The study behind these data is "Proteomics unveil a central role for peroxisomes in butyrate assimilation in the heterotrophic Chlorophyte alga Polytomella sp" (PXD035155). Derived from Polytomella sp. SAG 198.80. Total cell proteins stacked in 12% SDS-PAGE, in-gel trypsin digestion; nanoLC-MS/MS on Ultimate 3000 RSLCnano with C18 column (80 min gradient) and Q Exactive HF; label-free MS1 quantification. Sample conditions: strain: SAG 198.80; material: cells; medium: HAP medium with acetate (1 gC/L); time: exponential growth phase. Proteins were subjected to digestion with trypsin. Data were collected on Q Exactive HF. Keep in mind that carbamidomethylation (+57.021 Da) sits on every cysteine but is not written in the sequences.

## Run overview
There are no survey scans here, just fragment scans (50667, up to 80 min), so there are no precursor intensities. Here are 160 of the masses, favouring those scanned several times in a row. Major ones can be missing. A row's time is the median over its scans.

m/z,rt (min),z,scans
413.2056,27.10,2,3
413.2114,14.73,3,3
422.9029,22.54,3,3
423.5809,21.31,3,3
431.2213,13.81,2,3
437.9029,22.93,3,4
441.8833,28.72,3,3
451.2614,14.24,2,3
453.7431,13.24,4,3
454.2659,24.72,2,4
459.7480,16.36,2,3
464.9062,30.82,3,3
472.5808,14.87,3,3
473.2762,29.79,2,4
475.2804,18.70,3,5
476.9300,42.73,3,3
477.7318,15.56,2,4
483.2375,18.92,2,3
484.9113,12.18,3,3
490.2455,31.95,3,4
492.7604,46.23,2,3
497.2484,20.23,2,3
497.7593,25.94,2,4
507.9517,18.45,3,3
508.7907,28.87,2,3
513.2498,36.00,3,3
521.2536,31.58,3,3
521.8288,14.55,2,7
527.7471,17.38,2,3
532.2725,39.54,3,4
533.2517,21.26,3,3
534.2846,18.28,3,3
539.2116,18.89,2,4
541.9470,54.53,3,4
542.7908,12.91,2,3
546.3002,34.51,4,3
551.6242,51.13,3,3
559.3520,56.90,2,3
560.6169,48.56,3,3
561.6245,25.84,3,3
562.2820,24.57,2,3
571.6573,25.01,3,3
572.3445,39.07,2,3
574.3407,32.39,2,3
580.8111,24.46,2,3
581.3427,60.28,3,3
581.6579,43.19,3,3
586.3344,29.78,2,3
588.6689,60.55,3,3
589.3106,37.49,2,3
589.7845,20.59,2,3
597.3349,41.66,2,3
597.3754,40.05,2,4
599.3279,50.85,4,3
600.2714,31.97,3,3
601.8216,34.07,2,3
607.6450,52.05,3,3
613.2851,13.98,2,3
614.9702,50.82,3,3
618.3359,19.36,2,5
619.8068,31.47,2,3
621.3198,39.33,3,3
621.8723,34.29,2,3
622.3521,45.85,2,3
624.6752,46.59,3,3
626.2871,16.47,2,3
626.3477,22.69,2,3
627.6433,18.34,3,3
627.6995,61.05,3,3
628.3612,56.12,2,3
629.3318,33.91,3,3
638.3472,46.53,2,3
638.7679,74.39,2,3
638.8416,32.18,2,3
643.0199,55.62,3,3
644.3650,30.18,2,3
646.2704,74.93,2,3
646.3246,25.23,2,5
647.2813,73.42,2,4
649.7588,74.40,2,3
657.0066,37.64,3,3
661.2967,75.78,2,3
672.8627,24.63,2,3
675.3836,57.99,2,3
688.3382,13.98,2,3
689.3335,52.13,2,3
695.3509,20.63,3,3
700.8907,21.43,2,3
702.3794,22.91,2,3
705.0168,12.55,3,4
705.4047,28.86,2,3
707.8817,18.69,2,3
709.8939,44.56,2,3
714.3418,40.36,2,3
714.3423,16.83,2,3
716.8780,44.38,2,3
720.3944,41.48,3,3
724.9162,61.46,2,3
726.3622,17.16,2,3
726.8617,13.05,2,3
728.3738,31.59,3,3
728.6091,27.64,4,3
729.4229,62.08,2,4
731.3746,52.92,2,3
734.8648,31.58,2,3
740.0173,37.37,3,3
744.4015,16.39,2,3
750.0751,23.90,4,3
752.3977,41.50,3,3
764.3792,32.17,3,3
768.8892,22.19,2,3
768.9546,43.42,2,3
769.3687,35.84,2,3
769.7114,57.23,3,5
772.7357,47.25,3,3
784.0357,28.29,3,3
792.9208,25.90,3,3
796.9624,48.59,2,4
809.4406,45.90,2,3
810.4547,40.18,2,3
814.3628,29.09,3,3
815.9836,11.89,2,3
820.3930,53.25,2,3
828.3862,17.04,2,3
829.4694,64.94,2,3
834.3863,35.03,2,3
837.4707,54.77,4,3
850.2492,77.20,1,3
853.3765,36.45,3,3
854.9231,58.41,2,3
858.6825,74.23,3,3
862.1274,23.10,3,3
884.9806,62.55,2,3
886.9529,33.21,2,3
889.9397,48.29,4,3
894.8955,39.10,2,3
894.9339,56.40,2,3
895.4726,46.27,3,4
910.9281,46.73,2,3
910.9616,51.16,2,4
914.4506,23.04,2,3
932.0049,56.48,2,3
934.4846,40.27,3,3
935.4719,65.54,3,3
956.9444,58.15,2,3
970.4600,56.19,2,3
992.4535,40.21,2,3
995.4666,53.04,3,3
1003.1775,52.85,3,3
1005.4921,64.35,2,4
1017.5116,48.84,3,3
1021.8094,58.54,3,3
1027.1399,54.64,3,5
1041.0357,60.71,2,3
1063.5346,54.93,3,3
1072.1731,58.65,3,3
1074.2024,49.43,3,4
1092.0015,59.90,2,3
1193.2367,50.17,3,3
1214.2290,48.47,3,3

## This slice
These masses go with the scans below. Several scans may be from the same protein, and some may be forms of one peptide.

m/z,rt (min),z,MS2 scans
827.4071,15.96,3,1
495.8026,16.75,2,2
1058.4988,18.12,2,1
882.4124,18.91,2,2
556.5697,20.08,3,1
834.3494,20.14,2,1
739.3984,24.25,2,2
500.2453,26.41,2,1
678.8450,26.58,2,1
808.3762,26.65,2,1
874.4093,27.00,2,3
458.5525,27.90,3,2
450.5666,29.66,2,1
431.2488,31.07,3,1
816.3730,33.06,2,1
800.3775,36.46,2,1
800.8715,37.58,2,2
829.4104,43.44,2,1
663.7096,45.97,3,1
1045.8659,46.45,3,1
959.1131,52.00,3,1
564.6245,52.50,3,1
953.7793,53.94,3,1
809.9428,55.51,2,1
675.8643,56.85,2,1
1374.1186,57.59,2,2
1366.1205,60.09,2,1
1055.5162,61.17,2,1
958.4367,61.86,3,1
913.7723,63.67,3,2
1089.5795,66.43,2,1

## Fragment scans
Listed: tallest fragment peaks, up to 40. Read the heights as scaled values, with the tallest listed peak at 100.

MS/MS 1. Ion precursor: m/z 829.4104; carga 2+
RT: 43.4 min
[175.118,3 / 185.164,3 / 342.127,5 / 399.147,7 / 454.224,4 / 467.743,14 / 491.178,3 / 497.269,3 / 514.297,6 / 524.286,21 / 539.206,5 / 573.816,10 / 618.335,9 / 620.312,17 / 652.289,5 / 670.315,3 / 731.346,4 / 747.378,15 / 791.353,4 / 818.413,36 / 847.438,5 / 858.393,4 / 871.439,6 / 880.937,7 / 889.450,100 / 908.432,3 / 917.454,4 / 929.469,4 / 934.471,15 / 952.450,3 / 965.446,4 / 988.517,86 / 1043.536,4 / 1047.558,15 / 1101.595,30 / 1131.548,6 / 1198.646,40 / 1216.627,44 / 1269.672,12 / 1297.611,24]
Peptide: SAGPEDLVAAEAMLQR [confident]
From: Uncharacterized protein (PPAR00522_LOCUS15296, A0A7S0V633, Polytomella parva)
Fragment matches:
889.450 y8
988.517 y9
1216.627 y11
818.413 y7
1101.595 y10
747.378 y6
618.335 y5
399.147 int GPED
871.439 y8-18
342.127 int PED
652.289 b7-18
539.206 b6-18
175.118 y1

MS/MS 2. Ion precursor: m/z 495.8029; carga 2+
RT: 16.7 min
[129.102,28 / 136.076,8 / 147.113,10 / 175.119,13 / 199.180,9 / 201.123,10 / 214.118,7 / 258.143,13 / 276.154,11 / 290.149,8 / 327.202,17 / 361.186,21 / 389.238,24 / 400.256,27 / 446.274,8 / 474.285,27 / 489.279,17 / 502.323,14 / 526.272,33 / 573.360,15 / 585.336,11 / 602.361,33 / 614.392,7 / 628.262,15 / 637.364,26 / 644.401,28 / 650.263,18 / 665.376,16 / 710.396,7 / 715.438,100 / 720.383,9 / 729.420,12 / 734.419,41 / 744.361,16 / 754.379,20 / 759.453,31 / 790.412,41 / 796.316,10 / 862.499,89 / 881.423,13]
Peptide: KFAAAILEK [confident]
From: Isocitrate lyase (PPAR00522_LOCUS6381, A0A7S0YDB3, Polytomella parva)
Fragment matches:
715.438 b7
862.499 y8
602.361 b6
644.401 y6
129.102 y1-18
389.238 y3
361.186 int FAAA
327.202 int AAAI
489.279 b5
573.360 y5
502.323 y4
258.143 y2-18
585.336 b6-17
276.154 y2
147.113 y1
290.149 int FAA
214.118 int AAA

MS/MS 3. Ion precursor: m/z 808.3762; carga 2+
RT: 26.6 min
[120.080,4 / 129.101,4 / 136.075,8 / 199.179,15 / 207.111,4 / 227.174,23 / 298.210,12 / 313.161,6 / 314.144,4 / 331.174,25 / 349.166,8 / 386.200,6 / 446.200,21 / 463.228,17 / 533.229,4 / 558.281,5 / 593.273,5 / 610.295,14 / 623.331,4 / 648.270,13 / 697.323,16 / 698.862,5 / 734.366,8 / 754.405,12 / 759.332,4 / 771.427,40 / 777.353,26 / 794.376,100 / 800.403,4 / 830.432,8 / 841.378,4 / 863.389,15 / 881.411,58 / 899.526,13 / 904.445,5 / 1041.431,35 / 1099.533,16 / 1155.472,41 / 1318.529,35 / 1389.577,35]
Peptide: LLAYNCSPSFNW(+15.99)K [likely]
From: Isocitrate lyase (PPAR00522_LOCUS6381, A0A7S0YDB3, Polytomella parva), if the peptide is right
Fragment matches:
794.376 y6
881.411 y7
1155.472 y9
1041.431 y8
1318.529 y10
1389.577 y11
777.353 y6-17
331.174 y2-18
227.174 b2
446.200 y3-17
463.228 y3
697.323 y5
199.179 a2
863.389 y7-18
610.295 y4
648.270 int PSFNW(+15.99)
298.210 b3
136.075 immonium Y
558.281 b5-17
593.273 y4-17
129.101 y1-18
120.080 immonium F

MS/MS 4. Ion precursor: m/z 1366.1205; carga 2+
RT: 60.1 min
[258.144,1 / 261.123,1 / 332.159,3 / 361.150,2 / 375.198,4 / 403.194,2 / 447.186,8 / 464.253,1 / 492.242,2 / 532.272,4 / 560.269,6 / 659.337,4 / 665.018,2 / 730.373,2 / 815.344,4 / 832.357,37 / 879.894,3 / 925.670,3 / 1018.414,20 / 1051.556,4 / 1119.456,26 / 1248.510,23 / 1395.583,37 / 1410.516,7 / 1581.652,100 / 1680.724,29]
Peptide: GLSYAPYADLVWFETGEPNMDEAR [probable]
From: Isocitrate lyase (PPAR00522_LOCUS6381, A0A7S0YDB3, Polytomella parva)
Fragment matches:
1581.652 y13
1395.583 y12
832.357 y7
1680.724 y14
1119.456 y10
1248.510 y11
1018.414 y9
447.186 int PYAD
560.269 int PYADL
375.198 y3
659.337 int PYADLV
332.159 int YAP
403.194 b4-18
492.242 b5
261.123 int PY
258.144 b3

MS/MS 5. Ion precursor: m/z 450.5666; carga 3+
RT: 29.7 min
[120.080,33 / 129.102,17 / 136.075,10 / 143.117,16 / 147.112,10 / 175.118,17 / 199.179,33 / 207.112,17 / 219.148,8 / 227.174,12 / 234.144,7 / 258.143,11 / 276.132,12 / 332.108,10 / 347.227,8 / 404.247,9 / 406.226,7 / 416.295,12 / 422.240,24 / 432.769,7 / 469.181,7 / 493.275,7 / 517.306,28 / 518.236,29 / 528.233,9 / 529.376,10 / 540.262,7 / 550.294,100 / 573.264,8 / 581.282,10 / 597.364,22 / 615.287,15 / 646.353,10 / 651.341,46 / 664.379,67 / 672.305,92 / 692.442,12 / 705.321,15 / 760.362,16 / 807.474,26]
Peptide: LLTDDEIGAFQK [probable]
From: Isocitrate lyase (PPAR00522_LOCUS6381, A0A7S0YDB3, Polytomella parva)
Fragment matches:
550.294 y5
199.179 a2
120.080 immonium F
422.240 y3
129.102 y1-18
276.132 int GAF
227.174 b2
258.143 y2-17
646.353 y6-17
147.112 y1
332.108 int TDD
540.262 b5-18
493.275 y4

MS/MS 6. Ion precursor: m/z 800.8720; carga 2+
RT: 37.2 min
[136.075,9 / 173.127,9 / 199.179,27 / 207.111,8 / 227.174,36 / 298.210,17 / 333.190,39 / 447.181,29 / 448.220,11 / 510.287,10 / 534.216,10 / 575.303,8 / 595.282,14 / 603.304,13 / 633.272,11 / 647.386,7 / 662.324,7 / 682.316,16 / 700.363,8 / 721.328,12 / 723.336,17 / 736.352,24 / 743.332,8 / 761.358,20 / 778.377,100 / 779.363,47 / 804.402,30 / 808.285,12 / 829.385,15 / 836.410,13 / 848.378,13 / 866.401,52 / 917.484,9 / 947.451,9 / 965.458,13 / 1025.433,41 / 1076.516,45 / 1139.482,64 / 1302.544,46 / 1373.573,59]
Peptide: LLAYNCSPSFNWK as its M+1 isotope [possible]; else LLAYNCSPSFN(+0.98)WK [possible]
From: Isocitrate lyase (PPAR00522_LOCUS6381, A0A7S0YDB3, Polytomella parva)
Fragment matches (first sequence):
778.377 y6
1139.482 y9
1373.573 y11
1302.544 y10
1025.433 y8
333.190 y2
227.174 b2
199.179 a2
761.358 y6-17
298.210 b3
848.378 y7-17
136.075 immonium Y
575.303 b5

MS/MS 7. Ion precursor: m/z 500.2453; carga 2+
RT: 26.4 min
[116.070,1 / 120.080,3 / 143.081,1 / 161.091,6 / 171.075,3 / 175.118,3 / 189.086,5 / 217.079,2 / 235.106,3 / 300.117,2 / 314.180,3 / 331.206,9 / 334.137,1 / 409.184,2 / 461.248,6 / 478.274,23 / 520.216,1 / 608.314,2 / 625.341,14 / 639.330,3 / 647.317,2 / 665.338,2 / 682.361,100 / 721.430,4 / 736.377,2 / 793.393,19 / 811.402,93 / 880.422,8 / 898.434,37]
Peptide: TSEGFFGVR [confident]
From: Isocitrate lyase (PPAR00522_LOCUS6381, A0A7S0YDB3, Polytomella parva)
Fragment matches:
682.361 y6
811.402 y7
898.434 y8
478.274 y4
793.393 y7-18
625.341 y5
331.206 y3
880.422 y8-18
161.091 a2
461.248 y4-17
189.086 b2
171.075 b2-18
175.118 y1
314.180 y3-17
120.080 immonium F
665.338 y6-17
217.079 int SE
608.314 y5-17
300.117 b3-18
409.184 int GFFG
334.137 int EGF

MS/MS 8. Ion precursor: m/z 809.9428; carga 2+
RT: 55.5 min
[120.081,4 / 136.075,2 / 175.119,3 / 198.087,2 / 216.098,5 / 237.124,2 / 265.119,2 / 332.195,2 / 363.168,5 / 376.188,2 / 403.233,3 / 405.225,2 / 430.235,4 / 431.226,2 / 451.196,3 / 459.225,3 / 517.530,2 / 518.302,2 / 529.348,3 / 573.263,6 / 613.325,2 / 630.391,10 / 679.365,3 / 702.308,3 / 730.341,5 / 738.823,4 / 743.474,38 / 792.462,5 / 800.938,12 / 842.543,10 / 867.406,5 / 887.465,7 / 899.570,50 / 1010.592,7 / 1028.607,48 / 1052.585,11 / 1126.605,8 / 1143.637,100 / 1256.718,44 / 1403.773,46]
Peptide: QSFLDEGVLTALAVR [confident]
From: Uncharacterized protein (PPAR00522_LOCUS15296, A0A7S0V633, Polytomella parva)
Fragment matches:
1143.637 y11
899.570 y9
1028.607 y10
1403.773 y13
1256.718 y12
743.474 y7
800.938 parent-18^2
630.391 y6
842.543 y8
1126.605 y11-17
1010.592 y10-18
573.263 b5-18
363.168 b3
216.098 b2
120.081 immonium F
702.308 b6-18
529.348 y5
459.225 b4-17
175.119 y1
198.087 b2-18
376.188 int FLD

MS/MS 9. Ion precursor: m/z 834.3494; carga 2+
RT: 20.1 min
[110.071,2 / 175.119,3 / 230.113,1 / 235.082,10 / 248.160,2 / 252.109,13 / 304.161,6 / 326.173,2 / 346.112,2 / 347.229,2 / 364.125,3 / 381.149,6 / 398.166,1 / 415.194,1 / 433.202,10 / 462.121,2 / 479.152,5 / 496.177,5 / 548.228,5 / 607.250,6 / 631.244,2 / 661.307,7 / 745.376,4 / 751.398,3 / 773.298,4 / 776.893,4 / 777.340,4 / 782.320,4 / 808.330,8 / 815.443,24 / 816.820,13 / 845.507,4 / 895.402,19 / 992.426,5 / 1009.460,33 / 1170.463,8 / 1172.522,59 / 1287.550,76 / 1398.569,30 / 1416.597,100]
Peptide: NHEDYNSFLDEER [confident]
From: Uncharacterized protein (PPAR00522_LOCUS17921, A0A7S0VBQ4, Polytomella parva)
Fragment matches:
1416.597 y11
1287.550 y10
1172.522 y9
1009.460 y8
1398.569 y11-18
895.402 y7
252.109 b2
433.202 y3
235.082 b2-17
661.307 y5
304.161 y2
381.149 b3
992.426 y8-17
548.228 y4
496.177 b4
479.152 b4-17
777.340 y12^2
773.298 b6
175.119 y1
364.125 b3-17
110.071 immonium H
415.194 y3-18

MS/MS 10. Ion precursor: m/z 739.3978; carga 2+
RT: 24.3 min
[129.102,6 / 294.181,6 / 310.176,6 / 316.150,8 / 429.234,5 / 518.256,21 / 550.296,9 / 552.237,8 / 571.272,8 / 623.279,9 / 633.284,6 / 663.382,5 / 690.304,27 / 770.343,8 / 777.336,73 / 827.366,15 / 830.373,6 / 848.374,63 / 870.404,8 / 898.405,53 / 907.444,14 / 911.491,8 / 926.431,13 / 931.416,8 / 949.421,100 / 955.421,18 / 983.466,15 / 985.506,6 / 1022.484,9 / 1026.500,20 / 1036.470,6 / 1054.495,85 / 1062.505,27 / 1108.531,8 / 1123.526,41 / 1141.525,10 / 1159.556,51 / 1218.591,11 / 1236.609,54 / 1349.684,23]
Peptide: KLLTDDEIGAFQK [confident]
From: Isocitrate lyase (PPAR00522_LOCUS6381, A0A7S0YDB3, Polytomella parva)
Fragment matches:
1236.609 y11
1123.526 y10
1349.684 y12
907.444 y8
1218.591 y11-18
550.296 y5
1022.484 y9
129.102 y1-18
985.506 b9
663.382 y6

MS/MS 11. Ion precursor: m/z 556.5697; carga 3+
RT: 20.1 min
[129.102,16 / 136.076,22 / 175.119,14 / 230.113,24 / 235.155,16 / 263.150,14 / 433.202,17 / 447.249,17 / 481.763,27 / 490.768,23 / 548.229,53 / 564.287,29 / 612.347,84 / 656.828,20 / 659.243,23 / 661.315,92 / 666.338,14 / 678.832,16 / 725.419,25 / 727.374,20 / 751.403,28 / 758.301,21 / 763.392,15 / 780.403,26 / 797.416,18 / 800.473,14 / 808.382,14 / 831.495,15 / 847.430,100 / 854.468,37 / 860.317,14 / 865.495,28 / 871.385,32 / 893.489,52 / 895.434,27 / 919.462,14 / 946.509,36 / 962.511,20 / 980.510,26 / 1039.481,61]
Same neutral mass as scan 9, in a different charge state and at about the same time. Recurring here: that scan's y1, y3, y4 and y5.
Peptide: NHEDYNSFLDEER [confident]
From: Uncharacterized protein (PPAR00522_LOCUS17921, A0A7S0VBQ4, Polytomella parva)
Fragment matches:
661.315 y5
548.229 y4
659.243 b5
136.076 immonium Y
433.202 y3
860.317 b7
175.119 y1
808.382 y6

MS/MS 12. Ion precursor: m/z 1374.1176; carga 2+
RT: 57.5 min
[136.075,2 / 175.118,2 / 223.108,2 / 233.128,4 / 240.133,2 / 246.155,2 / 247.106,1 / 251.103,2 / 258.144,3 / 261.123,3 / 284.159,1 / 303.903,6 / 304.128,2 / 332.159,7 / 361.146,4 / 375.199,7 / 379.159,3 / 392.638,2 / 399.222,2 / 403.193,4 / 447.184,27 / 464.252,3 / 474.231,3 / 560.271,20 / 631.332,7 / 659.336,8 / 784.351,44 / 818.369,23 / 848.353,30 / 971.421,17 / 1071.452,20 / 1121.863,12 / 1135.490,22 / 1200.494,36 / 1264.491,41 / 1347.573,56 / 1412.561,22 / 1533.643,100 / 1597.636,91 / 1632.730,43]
Against scan 4, this peptide measures about 15.99 Da heavier. Shared peaks include scan 4's b3 and y3. Moved by the same mass: scan 4's y7 to 848.353, y11 to 1264.491, y13 to 1597.636.
Peptide: GLSYAPYADLVWFETGEPNM(+15.99)DEAR [probable]
From: Isocitrate lyase (PPAR00522_LOCUS6381, A0A7S0YDB3, Polytomella parva)
Fragment matches:
1597.636 y13
1347.573 y12-64
784.351 y7-64
1632.730 y14-64
1264.491 y11
848.353 y7
447.184 int PYAD
1071.452 y18-17^2
560.271 int PYADL
659.336 int PYADLV
375.199 y3
332.159 int YAP
403.193 b4-18
474.231 b5-18
258.144 b3
399.222 int ADLV
246.155 y2
136.075 immonium Y
240.133 b3-18
175.118 y1

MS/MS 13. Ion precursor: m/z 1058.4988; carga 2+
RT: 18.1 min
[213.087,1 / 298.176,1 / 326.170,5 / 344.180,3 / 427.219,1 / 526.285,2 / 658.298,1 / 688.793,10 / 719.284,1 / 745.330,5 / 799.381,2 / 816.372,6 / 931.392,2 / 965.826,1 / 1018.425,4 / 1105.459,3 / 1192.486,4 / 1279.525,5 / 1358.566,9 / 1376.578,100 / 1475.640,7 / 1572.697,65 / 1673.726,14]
Peptide: ETLVTPVPSSSSDASSSSYSK [confident]
From: 3,4-dihydroxy-2-butanone-4-phosphate synthase (PPAR00522_LOCUS10008, A0A7S0UW51, Polytomella parva)
Fragment matches:
1376.578 y14
1572.697 y16
1673.726 y17
688.793 y14^2
1358.566 y14-18
1475.640 y15
816.372 y8
326.170 b3-18
745.330 y7
1279.525 y13
1192.486 y12
1018.425 y10
344.180 b3
1105.459 y11
526.285 b5-18
931.392 y9
298.176 int VTP
658.298 y6
213.087 b2-18

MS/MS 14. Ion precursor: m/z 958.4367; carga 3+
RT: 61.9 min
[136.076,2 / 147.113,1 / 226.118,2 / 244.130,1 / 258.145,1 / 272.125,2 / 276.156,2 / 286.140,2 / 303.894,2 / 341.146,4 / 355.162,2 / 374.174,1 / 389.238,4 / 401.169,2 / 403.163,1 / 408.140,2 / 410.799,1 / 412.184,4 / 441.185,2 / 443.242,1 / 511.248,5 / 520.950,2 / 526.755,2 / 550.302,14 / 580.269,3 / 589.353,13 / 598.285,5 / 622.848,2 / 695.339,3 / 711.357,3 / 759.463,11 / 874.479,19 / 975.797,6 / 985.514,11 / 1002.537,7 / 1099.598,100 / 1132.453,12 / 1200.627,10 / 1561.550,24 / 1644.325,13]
Peptide: no reliable match

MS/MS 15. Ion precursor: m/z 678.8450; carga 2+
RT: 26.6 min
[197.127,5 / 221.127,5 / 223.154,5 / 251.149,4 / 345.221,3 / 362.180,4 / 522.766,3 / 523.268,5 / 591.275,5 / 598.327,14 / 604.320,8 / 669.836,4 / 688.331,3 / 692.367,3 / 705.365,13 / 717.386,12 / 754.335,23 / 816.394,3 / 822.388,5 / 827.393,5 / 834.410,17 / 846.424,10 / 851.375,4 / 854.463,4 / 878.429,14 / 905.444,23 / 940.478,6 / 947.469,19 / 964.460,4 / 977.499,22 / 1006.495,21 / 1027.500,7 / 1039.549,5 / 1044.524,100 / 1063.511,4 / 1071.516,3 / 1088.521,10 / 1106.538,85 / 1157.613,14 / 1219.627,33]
Peptide: HLEVGEELFQR [confident]
From: Coatomer subunit epsilon (PPAR00522_LOCUS17891, A0A7S0VBN2, Polytomella parva)
Fragment matches:
1106.538 y9
1219.627 y10
977.499 y8
878.429 y7
1088.521 y9-18
223.154 a2
362.180 b3-18
251.149 b2
669.836 parent-18^2
692.367 y5
Another precursor seems to contribute: VPIPTESGLDAVR/2 at m/z 677.37, with b2 197.127, y3 345.221, y7 717.386, y8 846.424, y9 947.469, y10 1044.524, y11 1157.613

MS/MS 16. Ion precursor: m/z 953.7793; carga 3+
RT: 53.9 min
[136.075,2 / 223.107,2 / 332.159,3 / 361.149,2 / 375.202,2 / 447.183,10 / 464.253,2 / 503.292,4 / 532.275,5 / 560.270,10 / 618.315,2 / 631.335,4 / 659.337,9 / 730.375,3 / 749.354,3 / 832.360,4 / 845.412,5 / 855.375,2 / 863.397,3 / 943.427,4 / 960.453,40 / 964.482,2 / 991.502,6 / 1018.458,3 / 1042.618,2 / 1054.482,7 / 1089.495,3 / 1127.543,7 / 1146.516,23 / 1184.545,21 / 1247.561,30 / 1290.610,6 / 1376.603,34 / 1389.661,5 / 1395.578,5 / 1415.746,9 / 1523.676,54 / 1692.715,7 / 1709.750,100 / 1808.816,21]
Relative to scan 4, this peptide measures about 128.09 Da heavier. Shifted by that mass: scan 4's y3 to 503.292 (y4 here), y7 to 960.453 (y8 here), y9 to 1146.516 (y10 here), y10 to 1247.561 (y11 here), y11 to 1376.603 (y12 here).
Peptide: GLSYAPYADLVWFETGEPNMDEARK [confident]
From: Isocitrate lyase (PPAR00522_LOCUS6381, A0A7S0YDB3, Polytomella parva)
Fragment matches:
1709.750 y14
1523.676 y13
960.453 y8
1376.603 y12
1247.561 y11
1146.516 y10
1808.816 y15
1184.545 y20^2
560.270 int PYADL
447.183 int PYAD
659.337 int PYADLV
1054.482 y18^2
1692.715 y14-17
943.427 y8-17
503.292 y4
1089.495 y9
332.159 int YAP
749.354 y6
863.397 y7
855.375 y14^2
618.315 y5
136.075 immonium Y

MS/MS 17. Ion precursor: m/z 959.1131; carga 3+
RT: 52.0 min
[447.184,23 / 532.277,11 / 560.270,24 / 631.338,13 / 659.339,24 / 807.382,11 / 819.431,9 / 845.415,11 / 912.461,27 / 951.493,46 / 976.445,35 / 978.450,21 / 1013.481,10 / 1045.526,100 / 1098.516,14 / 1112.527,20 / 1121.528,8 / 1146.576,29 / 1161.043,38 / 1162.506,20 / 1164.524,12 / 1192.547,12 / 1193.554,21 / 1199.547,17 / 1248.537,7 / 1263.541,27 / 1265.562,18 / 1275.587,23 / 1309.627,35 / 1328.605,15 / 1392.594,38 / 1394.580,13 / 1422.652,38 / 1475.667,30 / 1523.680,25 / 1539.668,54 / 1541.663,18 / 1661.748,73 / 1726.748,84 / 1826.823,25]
Against scan 16, this peptide measures about 16.00 Da heavier. Moved by the same mass: scan 16's y8 to 976.445, y10 to 1162.506, y11 to 1263.541, y12 to 1392.594, y13 to 1539.668.
Peptide: GLSYAPYADLVWFETGEPNM(+15.99)DEARK [probable]
From: Isocitrate lyase (PPAR00522_LOCUS6381, A0A7S0YDB3, Polytomella parva)
Fragment matches:
1661.748 y14-64
1539.668 y13
1392.594 y12
976.445 y8
1475.667 y13-64
1263.541 y11
1162.506 y10
1328.605 y12-64
1098.516 y10-64
1192.547 y20^2

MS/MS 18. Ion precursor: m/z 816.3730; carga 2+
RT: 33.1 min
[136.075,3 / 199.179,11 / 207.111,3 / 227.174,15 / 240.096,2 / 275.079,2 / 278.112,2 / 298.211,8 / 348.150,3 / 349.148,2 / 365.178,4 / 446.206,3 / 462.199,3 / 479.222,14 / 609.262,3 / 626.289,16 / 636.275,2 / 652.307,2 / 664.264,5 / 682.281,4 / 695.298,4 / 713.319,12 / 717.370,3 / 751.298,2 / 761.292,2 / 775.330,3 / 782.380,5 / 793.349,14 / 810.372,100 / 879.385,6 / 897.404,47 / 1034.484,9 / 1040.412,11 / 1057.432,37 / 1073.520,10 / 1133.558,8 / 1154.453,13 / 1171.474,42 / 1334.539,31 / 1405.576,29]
Peptide: LLAYNCSPSFNW(+31.99)K [probable]
From: Isocitrate lyase (PPAR00522_LOCUS6381, A0A7S0YDB3, Polytomella parva)
Fragment matches:
810.372 y6
897.404 y7
1171.474 y9
1057.432 y8
1334.539 y10
1405.576 y11
626.289 y4
227.174 b2
793.349 y6-17
479.222 y3
1154.453 y9-17
713.319 y5
1040.412 y8-17
199.179 a2
298.211 b3
879.385 y7-18
664.264 int PSFNW(+31.99)
365.178 y2
136.075 immonium Y
462.199 y3-17
348.150 y2-17
609.262 y4-17
278.112 int YN
275.079 int NC
349.148 int AYN

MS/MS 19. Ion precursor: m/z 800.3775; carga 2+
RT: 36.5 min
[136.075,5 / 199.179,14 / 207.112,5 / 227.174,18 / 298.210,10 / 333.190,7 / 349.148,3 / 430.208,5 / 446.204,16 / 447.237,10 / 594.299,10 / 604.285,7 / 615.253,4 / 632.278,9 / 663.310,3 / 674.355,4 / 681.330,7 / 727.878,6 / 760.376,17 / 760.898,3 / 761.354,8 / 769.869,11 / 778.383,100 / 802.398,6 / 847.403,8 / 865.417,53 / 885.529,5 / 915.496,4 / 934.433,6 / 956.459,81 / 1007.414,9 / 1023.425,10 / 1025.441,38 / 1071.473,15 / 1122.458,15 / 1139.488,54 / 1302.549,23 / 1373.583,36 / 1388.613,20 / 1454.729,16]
Against scan 18, this peptide measures about 31.99 Da lighter. The peaks in common include scan 18's b2 and b3. Shifted by that mass: that scan's y2 to 333.190, y3 to 447.237, y4 to 594.299, y5 to 681.330, y6 to 778.383.
Peptide: LLAYNCSPSFNWK [confident]
From: Isocitrate lyase (PPAR00522_LOCUS6381, A0A7S0YDB3, Polytomella parva)
Fragment matches:
778.383 y6
1139.488 y9
865.417 y7
1025.441 y8
1373.583 y11
1302.549 y10
227.174 b2
760.376 y6-18
446.204 int PSFN
1122.458 y9-17
199.179 a2
447.237 y3
298.210 b3
594.299 y4
632.278 int PSFNW
761.354 y6-17
847.403 y7-18
681.330 y5
333.190 y2
136.075 immonium Y
430.208 y3-17
349.148 int AYN

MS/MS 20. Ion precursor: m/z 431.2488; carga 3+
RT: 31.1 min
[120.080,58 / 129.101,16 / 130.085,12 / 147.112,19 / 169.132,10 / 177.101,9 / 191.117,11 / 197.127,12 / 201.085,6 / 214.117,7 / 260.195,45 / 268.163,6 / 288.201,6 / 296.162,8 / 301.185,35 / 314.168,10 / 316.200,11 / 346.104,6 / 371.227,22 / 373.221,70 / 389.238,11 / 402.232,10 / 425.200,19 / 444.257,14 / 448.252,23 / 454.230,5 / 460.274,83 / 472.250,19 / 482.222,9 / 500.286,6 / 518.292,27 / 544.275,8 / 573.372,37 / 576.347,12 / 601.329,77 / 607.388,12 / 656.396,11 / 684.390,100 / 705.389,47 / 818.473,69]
Peptide: FAAAILEKFPGK [confident]
From: Isocitrate lyase (PPAR00522_LOCUS6381, A0A7S0YDB3, Polytomella parva)
Fragment matches:
373.221 int KFP
818.473 y7
120.080 immonium F
705.389 y6
301.185 y3
518.292 int LEKF
448.252 y4
371.227 int LEK
147.112 y1
129.101 y1-18
576.347 y5
130.085 y1-17
191.117 a2
214.117 int AAA

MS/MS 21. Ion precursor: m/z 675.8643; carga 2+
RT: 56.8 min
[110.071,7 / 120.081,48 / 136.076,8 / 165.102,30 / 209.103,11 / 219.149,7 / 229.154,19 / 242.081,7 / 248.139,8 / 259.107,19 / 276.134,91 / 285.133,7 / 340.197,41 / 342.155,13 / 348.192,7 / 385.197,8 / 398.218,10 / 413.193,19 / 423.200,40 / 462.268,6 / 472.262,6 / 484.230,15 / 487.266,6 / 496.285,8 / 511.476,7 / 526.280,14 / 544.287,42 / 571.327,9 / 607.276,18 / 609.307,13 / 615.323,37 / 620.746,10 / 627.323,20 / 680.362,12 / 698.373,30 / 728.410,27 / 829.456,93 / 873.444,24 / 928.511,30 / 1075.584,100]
Peptide: FQFVTLAGFHAL [confident]
From: Isocitrate lyase (PPAR00522_LOCUS6381, A0A7S0YDB3, Polytomella parva)
Fragment matches:
1075.584 y10
829.456 y8
276.134 b2
120.081 immonium F
544.287 y5
340.197 y3
423.200 b3
615.323 y6
928.511 y9
728.410 y7
413.193 int AGFH
259.107 b2-17
342.155 int GFH
209.103 int HA
248.139 a2
348.192 int FVT
110.071 immonium H
285.133 int FH
487.266 y4

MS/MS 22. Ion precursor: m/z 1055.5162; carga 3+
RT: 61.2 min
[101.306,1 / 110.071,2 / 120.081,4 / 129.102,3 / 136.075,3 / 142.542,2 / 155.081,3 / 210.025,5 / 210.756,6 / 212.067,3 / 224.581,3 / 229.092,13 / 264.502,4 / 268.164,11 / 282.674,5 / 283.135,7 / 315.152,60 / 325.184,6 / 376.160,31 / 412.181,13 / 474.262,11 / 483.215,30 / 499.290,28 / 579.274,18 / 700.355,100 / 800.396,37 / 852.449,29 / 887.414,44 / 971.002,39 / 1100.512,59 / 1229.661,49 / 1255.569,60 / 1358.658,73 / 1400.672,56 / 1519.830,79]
Peptide: NNFFLGAYNAVINEASSLHNVSPNDAIDR as its M+2 isotope [possible]
From: Coatomer subunit epsilon (PPAR00522_LOCUS17891, A0A7S0VBN2, Polytomella parva), if the peptide is right
Fragment matches:
1255.569 y24-17^2
1100.512 y10
887.414 y8
800.396 y7
376.160 b3
229.092 b2
474.262 y4
120.081 immonium F
136.075 immonium Y
212.067 b2-17
110.071 immonium H

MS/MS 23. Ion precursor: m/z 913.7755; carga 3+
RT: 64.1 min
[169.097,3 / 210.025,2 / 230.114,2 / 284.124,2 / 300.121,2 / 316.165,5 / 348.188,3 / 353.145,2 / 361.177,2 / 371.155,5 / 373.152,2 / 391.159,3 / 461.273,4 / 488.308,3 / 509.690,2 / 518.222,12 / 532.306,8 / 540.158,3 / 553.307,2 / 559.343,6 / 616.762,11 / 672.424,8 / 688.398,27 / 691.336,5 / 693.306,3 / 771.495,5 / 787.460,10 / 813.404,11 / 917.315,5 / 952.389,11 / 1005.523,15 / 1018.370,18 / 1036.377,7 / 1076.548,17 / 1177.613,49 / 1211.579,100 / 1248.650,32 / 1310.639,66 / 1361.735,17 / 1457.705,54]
Peptide: AM(+15.99)ATQDDDATLTQLATAW(+31.99)VGVALGGSK [possible]
From: Coatomer subunit epsilon (PPAR00522_LOCUS17891, A0A7S0VBN2, Polytomella parva), if the peptide is right
Fragment matches:
1177.613 y12
1248.650 y13
688.398 y8
1018.370 b10-18
1076.548 y11
1361.735 y14
1005.523 y10
787.460 y9
532.306 y6
1036.377 b10
917.315 b9-18
461.273 y5
348.188 y4
391.159 b4
373.152 b4-18

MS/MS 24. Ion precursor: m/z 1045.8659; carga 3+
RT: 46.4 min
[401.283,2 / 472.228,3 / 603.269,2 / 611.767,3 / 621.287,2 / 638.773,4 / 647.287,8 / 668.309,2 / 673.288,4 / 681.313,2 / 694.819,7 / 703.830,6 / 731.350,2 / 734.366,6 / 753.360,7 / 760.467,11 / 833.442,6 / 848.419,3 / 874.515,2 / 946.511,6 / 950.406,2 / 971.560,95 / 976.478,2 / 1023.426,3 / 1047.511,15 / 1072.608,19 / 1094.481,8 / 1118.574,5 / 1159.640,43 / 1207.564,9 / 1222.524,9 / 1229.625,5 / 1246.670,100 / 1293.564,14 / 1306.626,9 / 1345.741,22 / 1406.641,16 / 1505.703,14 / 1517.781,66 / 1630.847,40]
Peptide: AQGSSQNPSEHVALVLGDVSSTPNPYVIIR [probable]
From: 3,4-dihydroxy-2-butanone-4-phosphate synthase (PPAR00522_LOCUS10008, A0A7S0UW51, Polytomella parva)
Fragment matches:
1246.670 y11
971.560 y8
1517.781 y14
1159.640 y10
1630.847 y15
1345.741 y12
1072.608 y9
1406.641 b14
1505.703 b15
1293.564 b13
760.467 y6
1222.524 b12
647.287 b13^2
753.360 b15^2
694.819 b14-18^2
703.830 b14^2
1229.625 y11-17
638.773 b13-17^2
673.288 b7
611.767 b12^2
401.283 y3
603.269 b12-17^2
874.515 y7

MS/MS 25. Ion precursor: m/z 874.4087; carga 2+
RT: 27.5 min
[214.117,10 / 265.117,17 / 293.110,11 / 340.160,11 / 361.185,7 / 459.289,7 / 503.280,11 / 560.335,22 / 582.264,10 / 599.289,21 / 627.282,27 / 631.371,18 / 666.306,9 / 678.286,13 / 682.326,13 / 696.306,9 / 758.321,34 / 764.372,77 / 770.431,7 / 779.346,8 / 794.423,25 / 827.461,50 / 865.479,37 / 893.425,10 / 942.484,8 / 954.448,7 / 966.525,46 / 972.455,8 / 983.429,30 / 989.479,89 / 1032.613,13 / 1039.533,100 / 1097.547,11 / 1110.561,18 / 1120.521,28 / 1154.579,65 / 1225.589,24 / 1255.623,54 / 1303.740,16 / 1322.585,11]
Peptide: EYAETGMTAYATLQAK [confident]
From: Isocitrate lyase (PPAR00522_LOCUS6381, A0A7S0YDB3, Polytomella parva)
Fragment matches:
1154.579 y11
1255.623 y12
966.525 y9
865.479 y8
560.335 y5
631.371 y6
265.117 a2
1097.547 y10
293.110 b2
459.289 y4

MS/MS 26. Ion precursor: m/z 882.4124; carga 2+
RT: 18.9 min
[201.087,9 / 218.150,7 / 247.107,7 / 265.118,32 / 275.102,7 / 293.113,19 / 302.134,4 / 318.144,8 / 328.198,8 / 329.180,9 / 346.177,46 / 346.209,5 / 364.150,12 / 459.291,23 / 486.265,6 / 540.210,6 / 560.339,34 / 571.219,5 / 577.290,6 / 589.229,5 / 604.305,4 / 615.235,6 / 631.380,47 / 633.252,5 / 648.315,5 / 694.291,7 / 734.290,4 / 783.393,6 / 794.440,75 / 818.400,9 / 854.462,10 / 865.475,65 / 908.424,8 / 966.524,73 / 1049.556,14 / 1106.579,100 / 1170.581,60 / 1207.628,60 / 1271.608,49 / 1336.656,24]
Compared with scan 25, the neutral mass is about 16.01 Da heavier. Shared peaks include that scan's b2, y4, y5, y6, y8 and y9. Moved by the same mass: scan 25's y11 to 1170.581.
Peptide: EYAETGM(+15.99)TAYATLQAK [confident]
From: Isocitrate lyase (PPAR00522_LOCUS6381, A0A7S0YDB3, Polytomella parva)
Fragment matches:
1106.579 y11-64
794.440 y7
966.524 y9
865.475 y8
1207.628 y12-64
1170.581 y11
631.380 y6
560.339 y5
265.118 a2
459.291 y4
293.113 b2
1049.556 y10-64
364.150 b3
329.180 y3-17
201.087 int AE
328.198 y3-18
275.102 b2-18
218.150 y2
633.252 b6-18
346.209 y3
302.134 int AET

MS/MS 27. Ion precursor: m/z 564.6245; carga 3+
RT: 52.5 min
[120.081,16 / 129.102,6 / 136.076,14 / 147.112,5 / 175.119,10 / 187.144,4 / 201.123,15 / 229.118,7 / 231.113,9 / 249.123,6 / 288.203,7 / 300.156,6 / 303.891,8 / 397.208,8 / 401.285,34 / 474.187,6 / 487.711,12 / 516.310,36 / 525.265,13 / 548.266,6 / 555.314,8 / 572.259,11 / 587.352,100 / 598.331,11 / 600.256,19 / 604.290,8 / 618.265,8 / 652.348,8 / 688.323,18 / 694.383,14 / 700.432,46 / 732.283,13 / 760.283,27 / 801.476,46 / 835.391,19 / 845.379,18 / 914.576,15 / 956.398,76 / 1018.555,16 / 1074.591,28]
Peptide: EFGFHCITIADLIR [confident]
From: 3,4-dihydroxy-2-butanone-4-phosphate synthase (PPAR00522_LOCUS10008, A0A7S0UW51, Polytomella parva)
Fragment matches:
587.352 y5
801.476 y7
700.432 y6
516.310 y4
401.285 y3
1074.591 y9
760.283 b6-18
600.256 b5-18
120.081 immonium F
914.576 y8
201.123 int DL-28
487.711 b8-18^2
175.119 y1
618.265 b5
229.118 int DL
288.203 y2
249.123 a2
300.156 int IAD

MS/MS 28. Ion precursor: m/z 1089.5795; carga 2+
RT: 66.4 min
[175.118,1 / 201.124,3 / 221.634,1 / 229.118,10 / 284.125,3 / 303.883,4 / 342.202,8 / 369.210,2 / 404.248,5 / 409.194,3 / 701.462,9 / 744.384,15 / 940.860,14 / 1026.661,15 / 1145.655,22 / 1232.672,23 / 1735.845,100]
Peptide: DLIVPSDGFSSIEDALLGLSK as its M+2 isotope [probable]
From: 3,4-dihydroxy-2-butanone-4-phosphate synthase (PPAR00522_LOCUS10008, A0A7S0UW51, Polytomella parva)
Fragment matches:
1735.845 y17
1232.672 y12
1145.655 y11
229.118 b2
701.462 y7
342.202 b3
404.248 y4
201.124 a2

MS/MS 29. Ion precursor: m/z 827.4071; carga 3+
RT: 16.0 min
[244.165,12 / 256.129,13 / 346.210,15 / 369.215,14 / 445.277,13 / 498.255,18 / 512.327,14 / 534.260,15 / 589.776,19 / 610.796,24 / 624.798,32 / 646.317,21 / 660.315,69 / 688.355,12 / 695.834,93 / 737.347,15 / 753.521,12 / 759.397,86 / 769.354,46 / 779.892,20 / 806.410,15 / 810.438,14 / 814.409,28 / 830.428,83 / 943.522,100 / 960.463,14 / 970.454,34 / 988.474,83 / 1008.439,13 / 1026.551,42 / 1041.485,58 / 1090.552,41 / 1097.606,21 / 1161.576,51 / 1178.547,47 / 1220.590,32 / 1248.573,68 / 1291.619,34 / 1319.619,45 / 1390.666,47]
Peptide: LSGSFPGSALCEIVNRRDGSMAR [possible]
From: 3,4-dihydroxy-2-butanone-4-phosphate synthase (PPAR00522_LOCUS10008, A0A7S0UW51, Polytomella parva), if the peptide is right
Fragment matches:
1161.576 y10
1319.619 b13
646.317 b7

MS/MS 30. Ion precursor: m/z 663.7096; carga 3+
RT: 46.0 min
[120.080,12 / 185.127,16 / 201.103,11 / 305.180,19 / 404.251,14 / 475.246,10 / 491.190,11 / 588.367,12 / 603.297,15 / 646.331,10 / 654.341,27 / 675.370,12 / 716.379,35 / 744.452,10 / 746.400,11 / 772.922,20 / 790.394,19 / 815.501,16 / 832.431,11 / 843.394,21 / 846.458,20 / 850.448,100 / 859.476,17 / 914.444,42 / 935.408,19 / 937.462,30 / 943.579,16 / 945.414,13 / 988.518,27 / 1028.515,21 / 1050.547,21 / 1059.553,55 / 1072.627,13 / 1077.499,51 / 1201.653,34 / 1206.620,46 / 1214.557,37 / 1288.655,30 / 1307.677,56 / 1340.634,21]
Peptide: IALFLTEEEKNIAIVTGK [confident]
From: Uncharacterized protein (PPAR00522_LOCUS17921, A0A7S0VBQ4, Polytomella parva)
Fragment matches:
716.379 y13^2
1201.653 y11
1288.655 b11
1028.515 b9-18
846.458 y15^2
772.922 y14^2
305.180 y3
943.579 y9
815.501 y8
185.127 b2
404.251 y4
1072.627 y10
120.080 immonium F
588.367 y6
Another precursor seems to contribute: AGAEGLALTFAEDGDKALLK/3 at m/z 664.02, with y7 744.452, y8 859.476, y9 988.518, y10 1059.553, y11 1206.620, y12 1307.677

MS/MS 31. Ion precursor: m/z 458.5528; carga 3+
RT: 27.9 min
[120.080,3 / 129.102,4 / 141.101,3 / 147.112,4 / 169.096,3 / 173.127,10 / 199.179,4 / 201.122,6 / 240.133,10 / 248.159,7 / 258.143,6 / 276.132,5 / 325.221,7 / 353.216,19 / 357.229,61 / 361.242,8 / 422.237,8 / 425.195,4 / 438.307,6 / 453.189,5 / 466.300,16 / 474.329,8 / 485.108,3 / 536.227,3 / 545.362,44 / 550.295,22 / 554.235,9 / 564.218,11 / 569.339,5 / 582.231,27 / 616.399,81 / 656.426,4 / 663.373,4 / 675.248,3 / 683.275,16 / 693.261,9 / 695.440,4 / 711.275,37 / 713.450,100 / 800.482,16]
Peptide: LLTDDEIGAFQK, carrying an aluminium ion in place of three protons (+23.958 Da) at an undetermined site [possible]
From: Isocitrate lyase (PPAR00522_LOCUS6381, A0A7S0YDB3, Polytomella parva), if the peptide is right
Fragment matches:
711.275 b6
582.231 b5
550.295 y5
683.275 a6
564.218 b5-18
693.261 b6-18
554.235 a5
422.237 y3
258.143 y2-17
276.132 int GAF
663.373 y6
147.112 y1
199.179 a2
129.102 y1-18
485.108 int TD(+23.96)DE
120.080 immonium F

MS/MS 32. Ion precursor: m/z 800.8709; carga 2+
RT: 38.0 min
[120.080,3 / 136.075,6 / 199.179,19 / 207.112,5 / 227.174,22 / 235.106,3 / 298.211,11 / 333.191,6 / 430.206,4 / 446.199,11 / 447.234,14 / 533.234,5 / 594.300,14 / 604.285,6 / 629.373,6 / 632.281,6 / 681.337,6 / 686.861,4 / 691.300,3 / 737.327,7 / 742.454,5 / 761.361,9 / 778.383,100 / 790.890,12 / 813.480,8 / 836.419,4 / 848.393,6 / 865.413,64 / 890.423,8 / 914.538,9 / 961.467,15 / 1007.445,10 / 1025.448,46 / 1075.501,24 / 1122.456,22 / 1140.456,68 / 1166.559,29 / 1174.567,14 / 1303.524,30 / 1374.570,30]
Compared with scan 19, the neutral mass is about 0.99 Da heavier. Shared peaks include scan 19's b3, y2, y3, y4, y5, y6, y7 and y8. Shifted by that mass: that scan's y10 to 1303.524, y11 to 1374.570.
Peptide: LLAYN(+0.98)CSPSFNWK [confident]
From: Isocitrate lyase (PPAR00522_LOCUS6381, A0A7S0YDB3, Polytomella parva)
Fragment matches:
778.383 y6
865.413 y7
1025.448 y8
1303.524 y10
1374.570 y11
227.174 b2
1122.456 y9-18
199.179 a2
447.234 y3
594.300 y4
298.211 b3
446.199 int PSFN
1007.445 b9
761.361 y6-17
681.337 y5
632.281 int PSFNW
333.191 y2
848.393 y7-17
136.075 immonium Y
207.112 int AY-28
430.206 y3-17
235.106 int AY
120.080 immonium F

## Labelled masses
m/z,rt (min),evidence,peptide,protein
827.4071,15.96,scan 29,LSGSFPGSALCEIVNRRDGSMAR (only a guess),"3,4-dihydroxy-2-butanone-4-phosphate synthase (A0A7S0UW51), if the peptide is right"
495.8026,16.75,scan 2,KFAAAILEK,Isocitrate lyase (A0A7S0YDB3)
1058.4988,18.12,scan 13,ETLVTPVPSSSSDASSSSYSK,"3,4-dihydroxy-2-butanone-4-phosphate synthase (A0A7S0UW51)"
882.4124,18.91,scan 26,EYAETGM(+15.99)TAYATLQAK,Isocitrate lyase (A0A7S0YDB3)
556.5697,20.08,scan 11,NHEDYNSFLDEER,Uncharacterized protein (A0A7S0VBQ4)
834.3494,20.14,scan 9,NHEDYNSFLDEER,Uncharacterized protein (A0A7S0VBQ4)
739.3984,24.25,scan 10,KLLTDDEIGAFQK,Isocitrate lyase (A0A7S0YDB3)
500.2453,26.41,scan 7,TSEGFFGVR,Isocitrate lyase (A0A7S0YDB3)
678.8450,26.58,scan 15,HLEVGEELFQR,Coatomer subunit epsilon (A0A7S0VBN2)
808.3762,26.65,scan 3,LLAYNCSPSFNW(+15.99)K (uncertain),"Isocitrate lyase (A0A7S0YDB3), if the peptide is right"
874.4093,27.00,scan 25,EYAETGMTAYATLQAK,Isocitrate lyase (A0A7S0YDB3)
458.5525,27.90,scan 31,LLTDDEIGAFQK with an aluminium ion in place of three protons (+23.958 Da) (unlocalised) (only a guess),"Isocitrate lyase (A0A7S0YDB3), if the peptide is right"
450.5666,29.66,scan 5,LLTDDEIGAFQK,Isocitrate lyase (A0A7S0YDB3)
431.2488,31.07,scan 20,FAAAILEKFPGK,Isocitrate lyase (A0A7S0YDB3)
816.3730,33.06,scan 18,LLAYNCSPSFNW(+31.99)K,Isocitrate lyase (A0A7S0YDB3)
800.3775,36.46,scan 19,LLAYNCSPSFNWK,Isocitrate lyase (A0A7S0YDB3)
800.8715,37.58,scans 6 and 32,LLAYN(+0.98)CSPSFNWK,Isocitrate lyase (A0A7S0YDB3)
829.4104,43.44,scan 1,SAGPEDLVAAEAMLQR,Uncharacterized protein (A0A7S0V633)
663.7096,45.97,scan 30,IALFLTEEEKNIAIVTGK,Uncharacterized protein (A0A7S0VBQ4)
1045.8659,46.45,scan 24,AQGSSQNPSEHVALVLGDVSSTPNPYVIIR,"3,4-dihydroxy-2-butanone-4-phosphate synthase (A0A7S0UW51)"
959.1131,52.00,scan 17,GLSYAPYADLVWFETGEPNM(+15.99)DEARK,Isocitrate lyase (A0A7S0YDB3)
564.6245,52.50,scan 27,EFGFHCITIADLIR,"3,4-dihydroxy-2-butanone-4-phosphate synthase (A0A7S0UW51)"
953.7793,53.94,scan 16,GLSYAPYADLVWFETGEPNMDEARK,Isocitrate lyase (A0A7S0YDB3)
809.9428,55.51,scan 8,QSFLDEGVLTALAVR,Uncharacterized protein (A0A7S0V633)
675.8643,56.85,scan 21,FQFVTLAGFHAL,Isocitrate lyase (A0A7S0YDB3)
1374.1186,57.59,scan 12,GLSYAPYADLVWFETGEPNM(+15.99)DEAR,Isocitrate lyase (A0A7S0YDB3)
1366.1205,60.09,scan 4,GLSYAPYADLVWFETGEPNMDEAR,Isocitrate lyase (A0A7S0YDB3)
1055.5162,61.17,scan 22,NNFFLGAYNAVINEASSLHNVSPNDAIDR as its M+2 isotope (uncertain),"Coatomer subunit epsilon (A0A7S0VBN2), if the peptide is right"
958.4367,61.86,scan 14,not assigned,-
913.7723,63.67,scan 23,AM(+15.99)ATQDDDATLTQLATAW(+31.99)VGVALGGSK (only a guess),"Coatomer subunit epsilon (A0A7S0VBN2), if the peptide is right"
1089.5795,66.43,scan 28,DLIVPSDGFSSIEDALLGLSK as its M+2 isotope,"3,4-dihydroxy-2-butanone-4-phosphate synthase (A0A7S0UW51)"

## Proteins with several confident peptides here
- Scans 1 and 8: 2 peptides of Uncharacterized protein (PPAR00522_LOCUS15296, A0A7S0V633, Polytomella parva). These scans cover residues 15-29 and 79-94 of its 164 residues.
- Scans 2, 4, 5, 6, 7, 10, 12, 16, 17, 18, 19, 20, 21, 25, 26 and 32: 10 peptides of Isocitrate lyase (PPAR00522_LOCUS6381, A0A7S0YDB3, Polytomella parva). These scans cover residues 16-24, 34-96, 105-116 and 126-141 of its 186 residues. Scans 3 and 31 may belong here too.
- Scans 9, 11 and 30: 2 peptides of Uncharacterized protein (PPAR00522_LOCUS17921, A0A7S0VBQ4, Polytomella parva). These scans cover residues 122-134 and 146-163 of its 317 residues.
- Scans 13, 24, 27 and 28: 4 peptides of 3,4-dihydroxy-2-butanone-4-phosphate synthase (PPAR00522_LOCUS10008, A0A7S0UW51, Polytomella parva). These scans cover residues 65-85, 257-270, 276-296 and 317-346 of its 491 residues. Scan 29 may belong here too.